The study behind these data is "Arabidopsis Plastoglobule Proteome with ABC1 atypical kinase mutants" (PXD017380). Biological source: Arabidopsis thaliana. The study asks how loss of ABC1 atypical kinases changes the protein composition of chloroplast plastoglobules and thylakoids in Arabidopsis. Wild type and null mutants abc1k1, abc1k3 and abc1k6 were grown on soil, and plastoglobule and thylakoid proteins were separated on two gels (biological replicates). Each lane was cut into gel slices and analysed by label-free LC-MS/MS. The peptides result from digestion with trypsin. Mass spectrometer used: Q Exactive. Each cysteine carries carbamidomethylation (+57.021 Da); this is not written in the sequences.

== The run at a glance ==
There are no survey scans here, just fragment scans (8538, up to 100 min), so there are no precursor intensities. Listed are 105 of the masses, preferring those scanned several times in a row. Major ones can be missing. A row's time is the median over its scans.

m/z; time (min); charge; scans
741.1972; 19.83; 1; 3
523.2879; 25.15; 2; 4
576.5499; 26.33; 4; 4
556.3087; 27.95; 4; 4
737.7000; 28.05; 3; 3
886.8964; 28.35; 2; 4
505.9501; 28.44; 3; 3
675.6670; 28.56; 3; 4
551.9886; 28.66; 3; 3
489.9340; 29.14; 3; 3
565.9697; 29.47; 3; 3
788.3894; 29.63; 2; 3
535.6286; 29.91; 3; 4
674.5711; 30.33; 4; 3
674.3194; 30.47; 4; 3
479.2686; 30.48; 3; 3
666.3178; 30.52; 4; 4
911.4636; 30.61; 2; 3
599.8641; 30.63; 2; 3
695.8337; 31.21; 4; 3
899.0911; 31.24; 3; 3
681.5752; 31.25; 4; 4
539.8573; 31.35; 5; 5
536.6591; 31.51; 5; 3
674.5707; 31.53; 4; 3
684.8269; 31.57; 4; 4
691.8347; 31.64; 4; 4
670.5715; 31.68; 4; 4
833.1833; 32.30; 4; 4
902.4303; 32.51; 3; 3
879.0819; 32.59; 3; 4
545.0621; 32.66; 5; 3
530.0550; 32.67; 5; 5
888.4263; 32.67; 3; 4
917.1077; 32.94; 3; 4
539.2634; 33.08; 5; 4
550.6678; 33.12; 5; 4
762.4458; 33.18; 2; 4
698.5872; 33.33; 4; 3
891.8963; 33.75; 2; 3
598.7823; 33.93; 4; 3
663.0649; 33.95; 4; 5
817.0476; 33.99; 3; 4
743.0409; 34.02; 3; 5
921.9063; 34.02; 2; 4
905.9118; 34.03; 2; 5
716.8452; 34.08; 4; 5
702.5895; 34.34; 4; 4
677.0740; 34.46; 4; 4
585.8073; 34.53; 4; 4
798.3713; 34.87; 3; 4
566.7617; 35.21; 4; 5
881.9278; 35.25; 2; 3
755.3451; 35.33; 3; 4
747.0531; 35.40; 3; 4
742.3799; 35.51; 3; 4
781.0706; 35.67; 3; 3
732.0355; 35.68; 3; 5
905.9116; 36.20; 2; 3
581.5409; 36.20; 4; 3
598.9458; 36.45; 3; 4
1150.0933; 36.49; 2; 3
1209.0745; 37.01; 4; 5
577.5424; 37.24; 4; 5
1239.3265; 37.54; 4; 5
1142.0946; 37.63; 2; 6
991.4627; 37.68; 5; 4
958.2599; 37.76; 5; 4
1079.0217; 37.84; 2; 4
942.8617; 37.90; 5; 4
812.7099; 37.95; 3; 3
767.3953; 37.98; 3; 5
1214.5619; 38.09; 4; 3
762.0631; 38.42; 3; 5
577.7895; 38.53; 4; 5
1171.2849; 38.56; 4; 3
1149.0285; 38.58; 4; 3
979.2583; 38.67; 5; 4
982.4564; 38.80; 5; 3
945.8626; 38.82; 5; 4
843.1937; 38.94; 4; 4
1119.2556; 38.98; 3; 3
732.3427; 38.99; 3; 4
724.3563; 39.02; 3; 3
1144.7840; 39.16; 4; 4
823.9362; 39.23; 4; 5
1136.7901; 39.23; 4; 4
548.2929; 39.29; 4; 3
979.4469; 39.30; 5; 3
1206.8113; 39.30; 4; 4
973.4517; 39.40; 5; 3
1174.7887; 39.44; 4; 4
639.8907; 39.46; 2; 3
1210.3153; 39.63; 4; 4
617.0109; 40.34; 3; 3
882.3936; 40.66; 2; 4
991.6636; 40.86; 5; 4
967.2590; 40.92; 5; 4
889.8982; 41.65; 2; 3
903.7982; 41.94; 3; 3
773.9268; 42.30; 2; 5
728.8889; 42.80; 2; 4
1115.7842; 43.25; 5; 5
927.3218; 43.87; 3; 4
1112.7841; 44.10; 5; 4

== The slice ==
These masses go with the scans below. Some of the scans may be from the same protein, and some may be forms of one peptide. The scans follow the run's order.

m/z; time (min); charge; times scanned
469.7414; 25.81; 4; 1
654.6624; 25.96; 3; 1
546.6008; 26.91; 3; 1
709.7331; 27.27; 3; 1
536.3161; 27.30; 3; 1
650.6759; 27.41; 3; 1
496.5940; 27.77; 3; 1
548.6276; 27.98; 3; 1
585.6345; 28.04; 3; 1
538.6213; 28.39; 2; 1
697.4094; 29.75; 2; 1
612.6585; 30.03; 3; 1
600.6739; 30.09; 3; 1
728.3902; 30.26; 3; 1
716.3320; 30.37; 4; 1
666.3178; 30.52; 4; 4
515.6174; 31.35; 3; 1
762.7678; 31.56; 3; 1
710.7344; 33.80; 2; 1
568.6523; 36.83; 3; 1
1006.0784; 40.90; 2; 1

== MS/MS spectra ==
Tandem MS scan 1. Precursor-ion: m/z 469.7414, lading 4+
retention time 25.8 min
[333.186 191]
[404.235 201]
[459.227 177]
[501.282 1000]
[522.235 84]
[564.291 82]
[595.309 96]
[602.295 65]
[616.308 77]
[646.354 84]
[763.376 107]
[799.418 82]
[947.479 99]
Peak labels: 333.186 -> y3 +TGR | 501.282 -> y5 +PA | 616.308 -> y6 +D | 763.376 -> y7 +F | 602.295 -> y16+++ | 459.227 -> b12+++
Hits:
  ADDKYHGVVKFDPATGR	0.90
Protein: 1-deoxy-D-xylulose-5-phosphate synthase, chloroplastic (DXS, Q38854)

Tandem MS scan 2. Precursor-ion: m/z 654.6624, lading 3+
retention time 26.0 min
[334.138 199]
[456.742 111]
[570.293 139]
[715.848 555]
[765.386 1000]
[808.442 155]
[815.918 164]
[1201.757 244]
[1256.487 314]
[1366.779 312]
Peak labels: 808.442 -> y7 | 570.293 -> y10++ +GHH | 715.848 -> y12++ +YQ | 765.386 -> y13++ +V | 334.138 -> b3 +DAF
Hits:
  DAFVVYQGHHGDKAVYR	0.90
Protein: NADH dehydrogenase [ubiquinone] iron-sulfur protein 1, mitochondrial (EMB1467, Q9FGI6)

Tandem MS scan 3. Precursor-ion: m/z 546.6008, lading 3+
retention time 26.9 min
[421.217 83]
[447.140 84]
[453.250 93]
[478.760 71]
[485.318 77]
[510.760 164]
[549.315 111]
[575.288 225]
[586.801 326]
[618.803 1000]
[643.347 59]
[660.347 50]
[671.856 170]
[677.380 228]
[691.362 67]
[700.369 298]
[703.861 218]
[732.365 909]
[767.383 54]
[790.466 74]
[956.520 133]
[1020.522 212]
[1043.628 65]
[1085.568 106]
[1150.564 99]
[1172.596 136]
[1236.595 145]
Peak labels: 421.217 -> y3 +M[Oxidation]VR | 549.315 -> y4 +K | 677.380 -> y5 +Q | 790.466 -> y6 +I | 453.250 -> y7++ +D | 1020.522 -> y8 +D | 510.760 -> y8++ | 575.288 -> y9++ +E | 1236.595 -> y10 +S | 618.803 -> y10++ | 703.861 -> y12++ +GL | 732.365 -> y13++ +G | 660.347 -> y5-NH3 | 956.520 -> y8-CH4SO | 1085.568 -> y9-CH4SO | 1172.596 -> y10-CH4SO | 586.801 -> y10-CH4SO++ | 671.856 -> y12-CH4SO++ | 700.369 -> y13-CH4SO++ | 767.383 -> y14-NH3++ | 447.140 -> internal SEDD
Hits:
  SSGGLSEDDIQKM[Oxidation]VR	0.99
Protein: Heat shock 70 kDa protein 10, mitochondrial (HSP70-10, Q9LDZ0)

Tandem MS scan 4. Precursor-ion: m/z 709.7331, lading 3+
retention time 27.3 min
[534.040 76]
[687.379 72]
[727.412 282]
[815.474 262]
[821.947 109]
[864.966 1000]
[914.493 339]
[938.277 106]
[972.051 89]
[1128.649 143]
Peak labels: 815.474 -> y8 | 1128.649 -> y11 +GQK | 727.412 -> y14++ +PID | 864.966 -> y17++ +STS | 914.493 -> y18++ +V
Hits:
  VSLVSTSPIDGQKPGTSGLRK	0.90
Protein: Probable phosphoglucomutase, cytoplasmic 2 (At1g70730, Q9SGC1)

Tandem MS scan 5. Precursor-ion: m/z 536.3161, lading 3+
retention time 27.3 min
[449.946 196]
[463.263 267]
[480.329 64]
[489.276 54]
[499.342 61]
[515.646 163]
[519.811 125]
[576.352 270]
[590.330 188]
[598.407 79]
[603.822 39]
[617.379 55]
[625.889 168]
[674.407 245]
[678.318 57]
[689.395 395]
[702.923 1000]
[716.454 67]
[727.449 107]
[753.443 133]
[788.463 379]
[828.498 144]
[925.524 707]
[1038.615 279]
Peak labels: 489.276 -> y4 | 590.330 -> y5 +T | 689.395 -> y6 +V | 788.463 -> y7 +V | 925.524 -> y8 +H | 463.263 -> y8++ | 1038.615 -> y9 +I | 519.811 -> y9++ | 576.352 -> y10++ +L | 625.889 -> y11++ +V | 674.407 -> y12++ +P | 449.946 -> y12+++ | 702.923 -> y13++ +G | 753.443 -> y14++ +T | 617.379 -> y11-NH3++
Hits:
  TTGPVLIHVVTEKGR	0.99
Protein: 1-deoxy-D-xylulose-5-phosphate synthase, chloroplastic (DXS, Q38854)

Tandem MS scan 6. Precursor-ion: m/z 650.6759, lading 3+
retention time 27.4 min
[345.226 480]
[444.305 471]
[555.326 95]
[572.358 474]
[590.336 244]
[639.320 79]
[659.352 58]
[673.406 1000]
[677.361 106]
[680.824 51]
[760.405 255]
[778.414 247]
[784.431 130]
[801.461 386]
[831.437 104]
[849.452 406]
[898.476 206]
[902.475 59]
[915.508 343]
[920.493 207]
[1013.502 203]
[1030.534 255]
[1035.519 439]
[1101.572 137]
Peak labels: 345.226 -> y3 +GIR | 572.358 -> y5 +QV | 673.406 -> y6 +T | 801.461 -> y7 +Q | 915.508 -> y8 +N | 1030.534 -> y9 +D | 1101.572 -> y10 +A | 590.336 -> b5 | 677.361 -> b6 +S | 778.414 -> b7 +T | 849.452 -> b8 +A | 920.493 -> b9 +A | 1035.519 -> b10 +D | 639.320 -> b12++ +NQ | 555.326 -> y5-NH3 | 784.431 -> y7-NH3 | 898.476 -> y8-NH3 | 1013.502 -> y9-NH3 | 659.352 -> b6-H2O | 760.405 -> b7-H2O | 831.437 -> b8-H2O | 902.475 -> b9-H2O | 680.824 -> b13-H2O++
Hits:
  KSQVFSTAADNQTQVGIR	0.99
Protein: Heat shock 70 kDa protein 10, mitochondrial (HSP70-10, Q9LDZ0)

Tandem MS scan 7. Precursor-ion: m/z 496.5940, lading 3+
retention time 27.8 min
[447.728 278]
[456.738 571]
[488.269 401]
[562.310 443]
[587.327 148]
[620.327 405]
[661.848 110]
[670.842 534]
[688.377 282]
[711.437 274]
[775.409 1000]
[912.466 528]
Peak labels: 587.327 -> y6 | 688.377 -> y7 +T | 775.409 -> y8 +S | 912.466 -> y9 +H | 456.738 -> y9++ | 620.327 -> y12++ +DVI | 447.728 -> y9-H2O++ | 661.848 -> y13-H2O++
Hits:
  FTDVIHSTVAQGGR	0.90
Protein: Cleavage and polyadenylation specificity factor subunit 3-I (CPSF73-I, Q9C952)

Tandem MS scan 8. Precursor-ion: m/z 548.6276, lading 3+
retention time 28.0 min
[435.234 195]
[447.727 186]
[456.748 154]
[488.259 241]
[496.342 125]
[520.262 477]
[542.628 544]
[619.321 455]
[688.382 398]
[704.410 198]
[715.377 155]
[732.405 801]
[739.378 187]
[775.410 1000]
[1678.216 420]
Peak labels: 488.259 -> y5 | 688.382 -> y7 +TV | 775.410 -> y8 +S | 619.321 -> b5 | 732.405 -> b6 +I | 435.234 -> b7++ +H | 447.727 -> y9-H2O++ | 715.377 -> b6-NH3 | 704.410 -> a6 | 542.628 -> parent-H2O+++
Hits:
  RFTDVIHSTVAQGGR	0.90
Protein: Cleavage and polyadenylation specificity factor subunit 3-I (CPSF73-I, Q9C952)

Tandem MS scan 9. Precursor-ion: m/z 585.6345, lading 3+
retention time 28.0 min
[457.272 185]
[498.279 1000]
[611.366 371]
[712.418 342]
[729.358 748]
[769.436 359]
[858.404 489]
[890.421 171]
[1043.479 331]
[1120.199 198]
Peak labels: 729.358 -> y6 | 858.404 -> y7 +E | 1043.479 -> y9 +GQ | 498.279 -> b4 | 611.366 -> b5 +L | 712.418 -> b6 +T | 769.436 -> b7 +G
Hits:
  IRNNLTGQEFNSYAK	0.90
Protein: Glycerol-3-phosphate dehydrogenase SDP6, mitochondrial (SDP6, Q9SS48)

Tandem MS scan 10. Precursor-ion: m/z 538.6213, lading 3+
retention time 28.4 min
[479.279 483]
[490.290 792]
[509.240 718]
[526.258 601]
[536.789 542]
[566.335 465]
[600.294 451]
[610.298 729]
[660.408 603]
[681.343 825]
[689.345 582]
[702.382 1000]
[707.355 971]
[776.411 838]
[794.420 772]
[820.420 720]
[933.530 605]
Peak labels: 509.240 -> y5 | 610.298 -> y6 +T | 681.343 -> y7 +A | 794.420 -> y8 +L | 707.355 -> b6 | 820.420 -> b7 +I | 933.530 -> b8 +L | 776.411 -> y8-H2O | 689.345 -> b6-H2O
Hits:
  FRSSQTILATGGYGR	0.90
Protein: Succinate dehydrogenase [ubiquinone] flavoprotein subunit 1, mitochondrial (SDH1-1, O82663)

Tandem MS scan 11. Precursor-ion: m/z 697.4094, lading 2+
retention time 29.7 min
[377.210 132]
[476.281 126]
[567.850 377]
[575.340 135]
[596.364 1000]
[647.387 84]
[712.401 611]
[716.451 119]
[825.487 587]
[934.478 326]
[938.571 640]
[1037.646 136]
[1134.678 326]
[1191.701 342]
Compared with scan 5, the neutral mass is about 213.12 Da lighter. Shifted by that mass: scan 5's y5 to 377.210 (y3 here), y6 to 476.281 (y4 here), y7 to 575.340 (y5 here), y8 to 712.401 (y6 here), y9 to 825.487 (y7 here).
Peak labels: 377.210 -> y3 +TEK | 476.281 -> y4 +V | 575.340 -> y5 +V | 712.401 -> y6 +H | 825.487 -> y7 +I | 938.571 -> y8 +L | 1037.646 -> y9 +V | 1134.678 -> y10 +P | 567.850 -> y10++ | 1191.701 -> y11 +G | 596.364 -> y11++
Hits:
  TTGPVLIHVVTEK	0.99
Protein: 1-deoxy-D-xylulose-5-phosphate synthase, chloroplastic (DXS, Q38854)

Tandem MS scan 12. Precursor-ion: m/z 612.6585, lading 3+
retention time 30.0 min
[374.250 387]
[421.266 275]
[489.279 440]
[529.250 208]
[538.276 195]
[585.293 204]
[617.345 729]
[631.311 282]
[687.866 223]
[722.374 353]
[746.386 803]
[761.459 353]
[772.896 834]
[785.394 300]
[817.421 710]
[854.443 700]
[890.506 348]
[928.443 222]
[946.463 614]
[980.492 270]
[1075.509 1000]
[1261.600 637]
Peak labels: 374.250 -> y3 +AKR | 489.279 -> y4 +D | 617.345 -> y5 +Q | 746.386 -> y6 +E | 817.421 -> y7 +A | 946.463 -> y8 +E | 1075.509 -> y9 +E | 1261.600 -> y11 +SV | 631.311 -> y11++ | 772.896 -> y14++ +GLL | 854.443 -> y15++ +Y | 761.459 -> b7 | 890.506 -> b8 +E | 928.443 -> y8-H2O | 529.250 -> y9-H2O++
Hits:
  KYGLLSVEEAEQDAKR	0.99
Protein: RAN GTPase-activating protein 1 (RANGAP1, Q9LE82)

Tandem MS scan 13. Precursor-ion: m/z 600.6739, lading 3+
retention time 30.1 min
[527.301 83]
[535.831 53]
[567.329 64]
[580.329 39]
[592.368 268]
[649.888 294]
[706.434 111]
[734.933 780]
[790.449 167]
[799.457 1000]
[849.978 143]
Peak labels: 535.831 -> y9++ | 592.368 -> y10++ +L | 649.888 -> y11++ +D | 706.434 -> y12++ +I | 734.933 -> y13++ +G | 799.457 -> y14++ +E | 849.978 -> y15++ +T | 790.449 -> y14-H2O++
Hits:
  TTEGIDLAKDRLALQR	0.90
Protein: Heat shock 70 kDa protein 10, mitochondrial (HSP70-10, Q9LDZ0)

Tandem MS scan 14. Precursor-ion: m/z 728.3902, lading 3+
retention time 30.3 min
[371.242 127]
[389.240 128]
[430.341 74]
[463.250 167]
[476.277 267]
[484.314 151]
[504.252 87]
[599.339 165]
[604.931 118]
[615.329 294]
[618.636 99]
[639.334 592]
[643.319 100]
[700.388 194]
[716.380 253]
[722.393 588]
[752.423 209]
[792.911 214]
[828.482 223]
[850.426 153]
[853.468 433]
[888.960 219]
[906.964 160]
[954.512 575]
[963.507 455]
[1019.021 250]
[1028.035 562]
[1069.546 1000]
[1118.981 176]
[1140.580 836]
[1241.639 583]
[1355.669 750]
Peak labels: 389.240 -> y3 +IEK | 476.277 -> y4 +S | 639.334 -> y5 +Y | 752.423 -> y6 +I | 853.468 -> y7 +T | 954.512 -> y8 +T | 1069.546 -> y9 +D | 1140.580 -> y10 +A | 1241.639 -> y11 +T | 1355.669 -> y12 +N | 792.911 -> y14++ +TK | 850.426 -> y15++ +D | 906.964 -> y16++ +I | 963.507 -> y17++ +L | 1028.035 -> y18++ +E | 484.314 -> b4 | 599.339 -> b5 +D | 700.388 -> b6 +T | 828.482 -> b7 +K | 615.329 -> b11++ | 716.380 -> b13++ +TT | 1019.021 -> b18++ | 463.250 -> b8-NH3++ | 888.960 -> b16-H2O++ | 722.393 -> parent-H2O+++
Hits:
  KELIDTKNTADTTIYSIEK	0.99
Protein: Heat shock 70 kDa protein 10, mitochondrial (HSP70-10, Q9LDZ0)

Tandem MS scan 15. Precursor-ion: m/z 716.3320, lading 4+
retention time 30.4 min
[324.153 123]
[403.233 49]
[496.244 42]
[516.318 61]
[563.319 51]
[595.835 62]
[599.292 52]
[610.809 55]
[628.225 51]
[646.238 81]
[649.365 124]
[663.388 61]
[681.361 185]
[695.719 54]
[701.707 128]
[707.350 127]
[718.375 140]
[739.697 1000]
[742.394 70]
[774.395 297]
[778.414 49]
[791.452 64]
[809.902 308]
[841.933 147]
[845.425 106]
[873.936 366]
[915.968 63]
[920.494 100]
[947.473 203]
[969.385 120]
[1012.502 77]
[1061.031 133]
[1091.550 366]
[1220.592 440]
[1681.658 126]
Peak labels: 681.361 -> y12++ | 774.395 -> y14++ +AD | 809.902 -> y15++ +A | 845.425 -> y16++ +A | 873.936 -> y17++ +G | 947.473 -> y18++ +F | 707.350 -> y20+++ +PE | 739.697 -> y21+++ +P | 646.238 -> b7 | 969.385 -> b10 +PPE | 742.394 -> y14-CH4SO++ | 841.933 -> y17-CH4SO++ | 628.225 -> b7-H2O
Hits:
  TDDAGGEPPEFGAAADGDADRNM[Oxidation]ILGKR	0.90
Protein: Probable phosphoglucomutase, cytoplasmic 2 (At1g70730, Q9SGC1)

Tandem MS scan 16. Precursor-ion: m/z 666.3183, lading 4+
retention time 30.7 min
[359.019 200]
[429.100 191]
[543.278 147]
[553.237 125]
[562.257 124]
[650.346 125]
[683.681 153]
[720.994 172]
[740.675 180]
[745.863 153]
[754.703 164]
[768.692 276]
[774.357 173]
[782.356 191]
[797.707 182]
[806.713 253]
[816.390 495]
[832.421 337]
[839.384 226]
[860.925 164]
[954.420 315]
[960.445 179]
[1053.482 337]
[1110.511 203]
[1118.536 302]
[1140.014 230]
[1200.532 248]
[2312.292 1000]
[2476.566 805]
Peak labels: no ion series assigned
Hits: unassigned

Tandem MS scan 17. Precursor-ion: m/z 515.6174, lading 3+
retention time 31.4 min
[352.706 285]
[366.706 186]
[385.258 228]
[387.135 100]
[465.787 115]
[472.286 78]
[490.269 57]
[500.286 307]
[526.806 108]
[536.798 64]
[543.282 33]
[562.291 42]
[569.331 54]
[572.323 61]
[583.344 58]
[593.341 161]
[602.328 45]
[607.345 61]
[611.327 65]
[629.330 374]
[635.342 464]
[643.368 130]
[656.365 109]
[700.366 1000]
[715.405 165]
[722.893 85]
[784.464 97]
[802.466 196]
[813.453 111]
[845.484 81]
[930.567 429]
Peak labels: 385.258 -> y3 +LPR | 500.286 -> y4 +D | 629.330 -> y5 +E | 700.366 -> y6 +A | 813.453 -> y7 +I | 472.286 -> b4 | 635.342 -> b5 +Y | 366.706 -> b6++ +P | 845.484 -> b7 +I | 611.327 -> y5-H2O | 607.345 -> a5
Hits:
  TIKEYPIAEDLPR	0.99
Protein: Probable phosphoglucomutase, cytoplasmic 2 (At1g70730, Q9SGC1)

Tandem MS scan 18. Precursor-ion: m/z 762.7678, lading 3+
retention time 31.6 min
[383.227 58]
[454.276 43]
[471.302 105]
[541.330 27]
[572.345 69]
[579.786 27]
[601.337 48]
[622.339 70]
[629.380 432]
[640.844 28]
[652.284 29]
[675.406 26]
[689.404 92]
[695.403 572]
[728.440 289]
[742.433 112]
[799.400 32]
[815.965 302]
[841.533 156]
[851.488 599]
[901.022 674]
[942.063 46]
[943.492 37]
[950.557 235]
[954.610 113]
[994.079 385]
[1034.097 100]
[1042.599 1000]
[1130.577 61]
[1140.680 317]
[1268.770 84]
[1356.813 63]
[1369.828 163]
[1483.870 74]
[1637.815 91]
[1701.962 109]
Peak labels: 471.302 -> y4 | 572.345 -> y5 +T | 629.380 -> y6 +G | 728.440 -> y7 +V | 841.533 -> y8 +L | 954.610 -> y9 +L | 1140.680 -> y11 +GE | 1268.770 -> y12 +K | 1369.828 -> y13 +T | 1483.870 -> y14 +N | 742.433 -> y14++ | 815.965 -> y15++ +F | 1701.962 -> y16 +A | 851.488 -> y16++ | 901.022 -> y17++ +V | 950.557 -> y18++ +V | 994.079 -> y19++ +S | 1042.599 -> y20++ +P | 695.403 -> y20+++ | 454.276 -> y4-NH3 | 1034.097 -> y20-NH3++ | 383.227 -> internal PSVV | 601.337 -> internal PSVVAF
Hits:
  TTPSVVAFNTKGELLVGTPAKR	0.99
Protein: Heat shock 70 kDa protein 10, mitochondrial (HSP70-10, Q9LDZ0)

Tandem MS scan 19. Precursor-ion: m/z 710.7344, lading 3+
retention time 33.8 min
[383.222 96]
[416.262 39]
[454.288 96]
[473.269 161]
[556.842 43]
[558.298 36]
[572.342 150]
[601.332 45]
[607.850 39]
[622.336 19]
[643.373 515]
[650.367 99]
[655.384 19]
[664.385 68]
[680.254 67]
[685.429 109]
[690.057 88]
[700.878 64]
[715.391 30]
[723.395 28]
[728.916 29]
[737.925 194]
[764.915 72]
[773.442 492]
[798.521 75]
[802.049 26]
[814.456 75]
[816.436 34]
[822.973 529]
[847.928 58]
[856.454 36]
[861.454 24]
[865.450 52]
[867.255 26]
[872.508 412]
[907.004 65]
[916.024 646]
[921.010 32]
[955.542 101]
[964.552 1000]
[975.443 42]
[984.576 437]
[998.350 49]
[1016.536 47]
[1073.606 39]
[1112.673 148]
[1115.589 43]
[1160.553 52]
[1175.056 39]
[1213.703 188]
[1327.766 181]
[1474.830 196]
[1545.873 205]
Against scan 18, this peptide measures about 156.10 Da lighter. Shifted by that mass: scan 18's y6 to 473.269 (y5 here), y7 to 572.342 (y6 here), y8 to 685.429 (y7 here), y11 to 984.576 (y10 here), y12 to 1112.673 (y11 here).
Peak labels: 473.269 -> y5 | 572.342 -> y6 +V | 685.429 -> y7 +L | 984.576 -> y10 +GEL | 1112.673 -> y11 +K | 556.842 -> y11++ | 1327.766 -> y13 +NT | 664.385 -> y13++ | 1474.830 -> y14 +F | 737.925 -> y14++ | 1545.873 -> y15 +A | 773.442 -> y15++ | 822.973 -> y16++ +V | 872.508 -> y17++ +V | 916.024 -> y18++ +S | 964.552 -> y19++ +P | 643.373 -> y19+++ | 723.395 -> b14++ | 655.384 -> y13-H2O++ | 728.916 -> y14-H2O++ | 814.456 -> y16-NH3++ | 955.542 -> y19-H2O++
Hits:
  TTPSVVAFNTKGELLVGTPAK	0.99
Protein: Heat shock 70 kDa protein 10, mitochondrial (HSP70-10, Q9LDZ0)

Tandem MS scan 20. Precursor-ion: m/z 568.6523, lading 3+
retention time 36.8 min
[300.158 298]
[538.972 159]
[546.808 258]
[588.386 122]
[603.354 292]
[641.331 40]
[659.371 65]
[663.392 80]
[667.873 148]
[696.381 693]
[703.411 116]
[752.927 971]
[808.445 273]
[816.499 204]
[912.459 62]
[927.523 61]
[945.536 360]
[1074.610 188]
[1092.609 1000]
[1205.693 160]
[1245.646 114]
Peak labels: 588.386 -> y5 | 703.411 -> y6 +D | 816.499 -> y7 +L | 945.536 -> y8 +E | 1092.609 -> y9 +F | 546.808 -> y9++ | 1205.693 -> y10 +I | 603.354 -> y10++ | 667.873 -> y11++ +E | 696.381 -> y12++ +G | 752.927 -> y13++ +L | 927.523 -> y8-H2O | 1074.610 -> y9-H2O | 808.445 -> y14-NH3++ | 300.158 -> internal LGE
Hits:
  AQLGEIFELDRATLK	0.99
Protein: Photosystem II CP47 reaction center protein (psbB, P56777)

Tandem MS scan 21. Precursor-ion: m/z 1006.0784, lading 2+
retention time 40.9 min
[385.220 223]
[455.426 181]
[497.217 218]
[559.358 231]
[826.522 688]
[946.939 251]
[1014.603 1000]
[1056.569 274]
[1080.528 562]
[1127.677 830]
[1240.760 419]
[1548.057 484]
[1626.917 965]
Peak labels: 559.358 -> y5 | 826.522 -> y8 +PAV | 1014.603 -> y10 +ST | 1127.677 -> y11 +L | 1240.760 -> y12 +L | 1626.917 -> y16 | 385.220 -> b3 +VWV
Hits:
  VWVGQNSLLSTPAVSAIIR	0.90
Protein: Probable phosphoglucomutase, cytoplasmic 2 (At1g70730, Q9SGC1)

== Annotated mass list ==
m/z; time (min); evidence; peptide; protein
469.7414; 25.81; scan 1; ADDKYHGVVKFDPATGR; DXS
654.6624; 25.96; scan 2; DAFVVYQGHHGDKAVYR; EMB1467
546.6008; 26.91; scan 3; SSGGLSEDDIQKM[Oxidation]VR; HSP70-10
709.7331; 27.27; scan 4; VSLVSTSPIDGQKPGTSGLRK; At1g70730
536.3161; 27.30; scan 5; TTGPVLIHVVTEKGR; DXS
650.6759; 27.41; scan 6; KSQVFSTAADNQTQVGIR; HSP70-10
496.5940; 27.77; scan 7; FTDVIHSTVAQGGR; CPSF73-I
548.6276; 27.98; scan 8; RFTDVIHSTVAQGGR; CPSF73-I
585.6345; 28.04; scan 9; IRNNLTGQEFNSYAK; SDP6
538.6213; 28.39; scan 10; FRSSQTILATGGYGR; SDH1-1
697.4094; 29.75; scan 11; TTGPVLIHVVTEK; DXS
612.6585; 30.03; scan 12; KYGLLSVEEAEQDAKR; RANGAP1
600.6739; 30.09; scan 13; TTEGIDLAKDRLALQR; HSP70-10
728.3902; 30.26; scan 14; KELIDTKNTADTTIYSIEK; HSP70-10
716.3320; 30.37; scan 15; TDDAGGEPPEFGAAADGDADRNM[Oxidation]ILGKR; At1g70730
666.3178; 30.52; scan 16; unassigned; -
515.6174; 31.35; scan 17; TIKEYPIAEDLPR; At1g70730
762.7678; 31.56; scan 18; TTPSVVAFNTKGELLVGTPAKR; HSP70-10
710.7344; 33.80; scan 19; TTPSVVAFNTKGELLVGTPAK; HSP70-10
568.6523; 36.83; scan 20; AQLGEIFELDRATLK; psbB
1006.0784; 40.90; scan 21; VWVGQNSLLSTPAVSAIIR; At1g70730

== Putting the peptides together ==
- Scans 1, 5 and 11: 3 peptides of 1-deoxy-D-xylulose-5-phosphate synthase, chloroplastic (DXS, Q38854). These scans cover residues 352-366 and 374-390 of its 717 residues.
- Scans 3, 6, 13, 14, 18 and 19: 6 peptides of Heat shock 70 kDa protein 10, mitochondrial (HSP70-10, Q9LDZ0). These scans cover residues 90-111, 295-310, 471-488, 552-566 and 579-597 of its 682 residues.
- Scans 4, 15, 17 and 21: 4 peptides of Probable phosphoglucomutase, cytoplasmic 2 (At1g70730, Q9SGC1). These scans cover residues 6-26, 87-105, 160-172 and 286-313 of its 585 residues.
- Scans 7 and 8: 2 peptides of Cleavage and polyadenylation specificity factor subunit 3-I (CPSF73-I, Q9C952). These scans cover residues 231-245 of its 693 residues.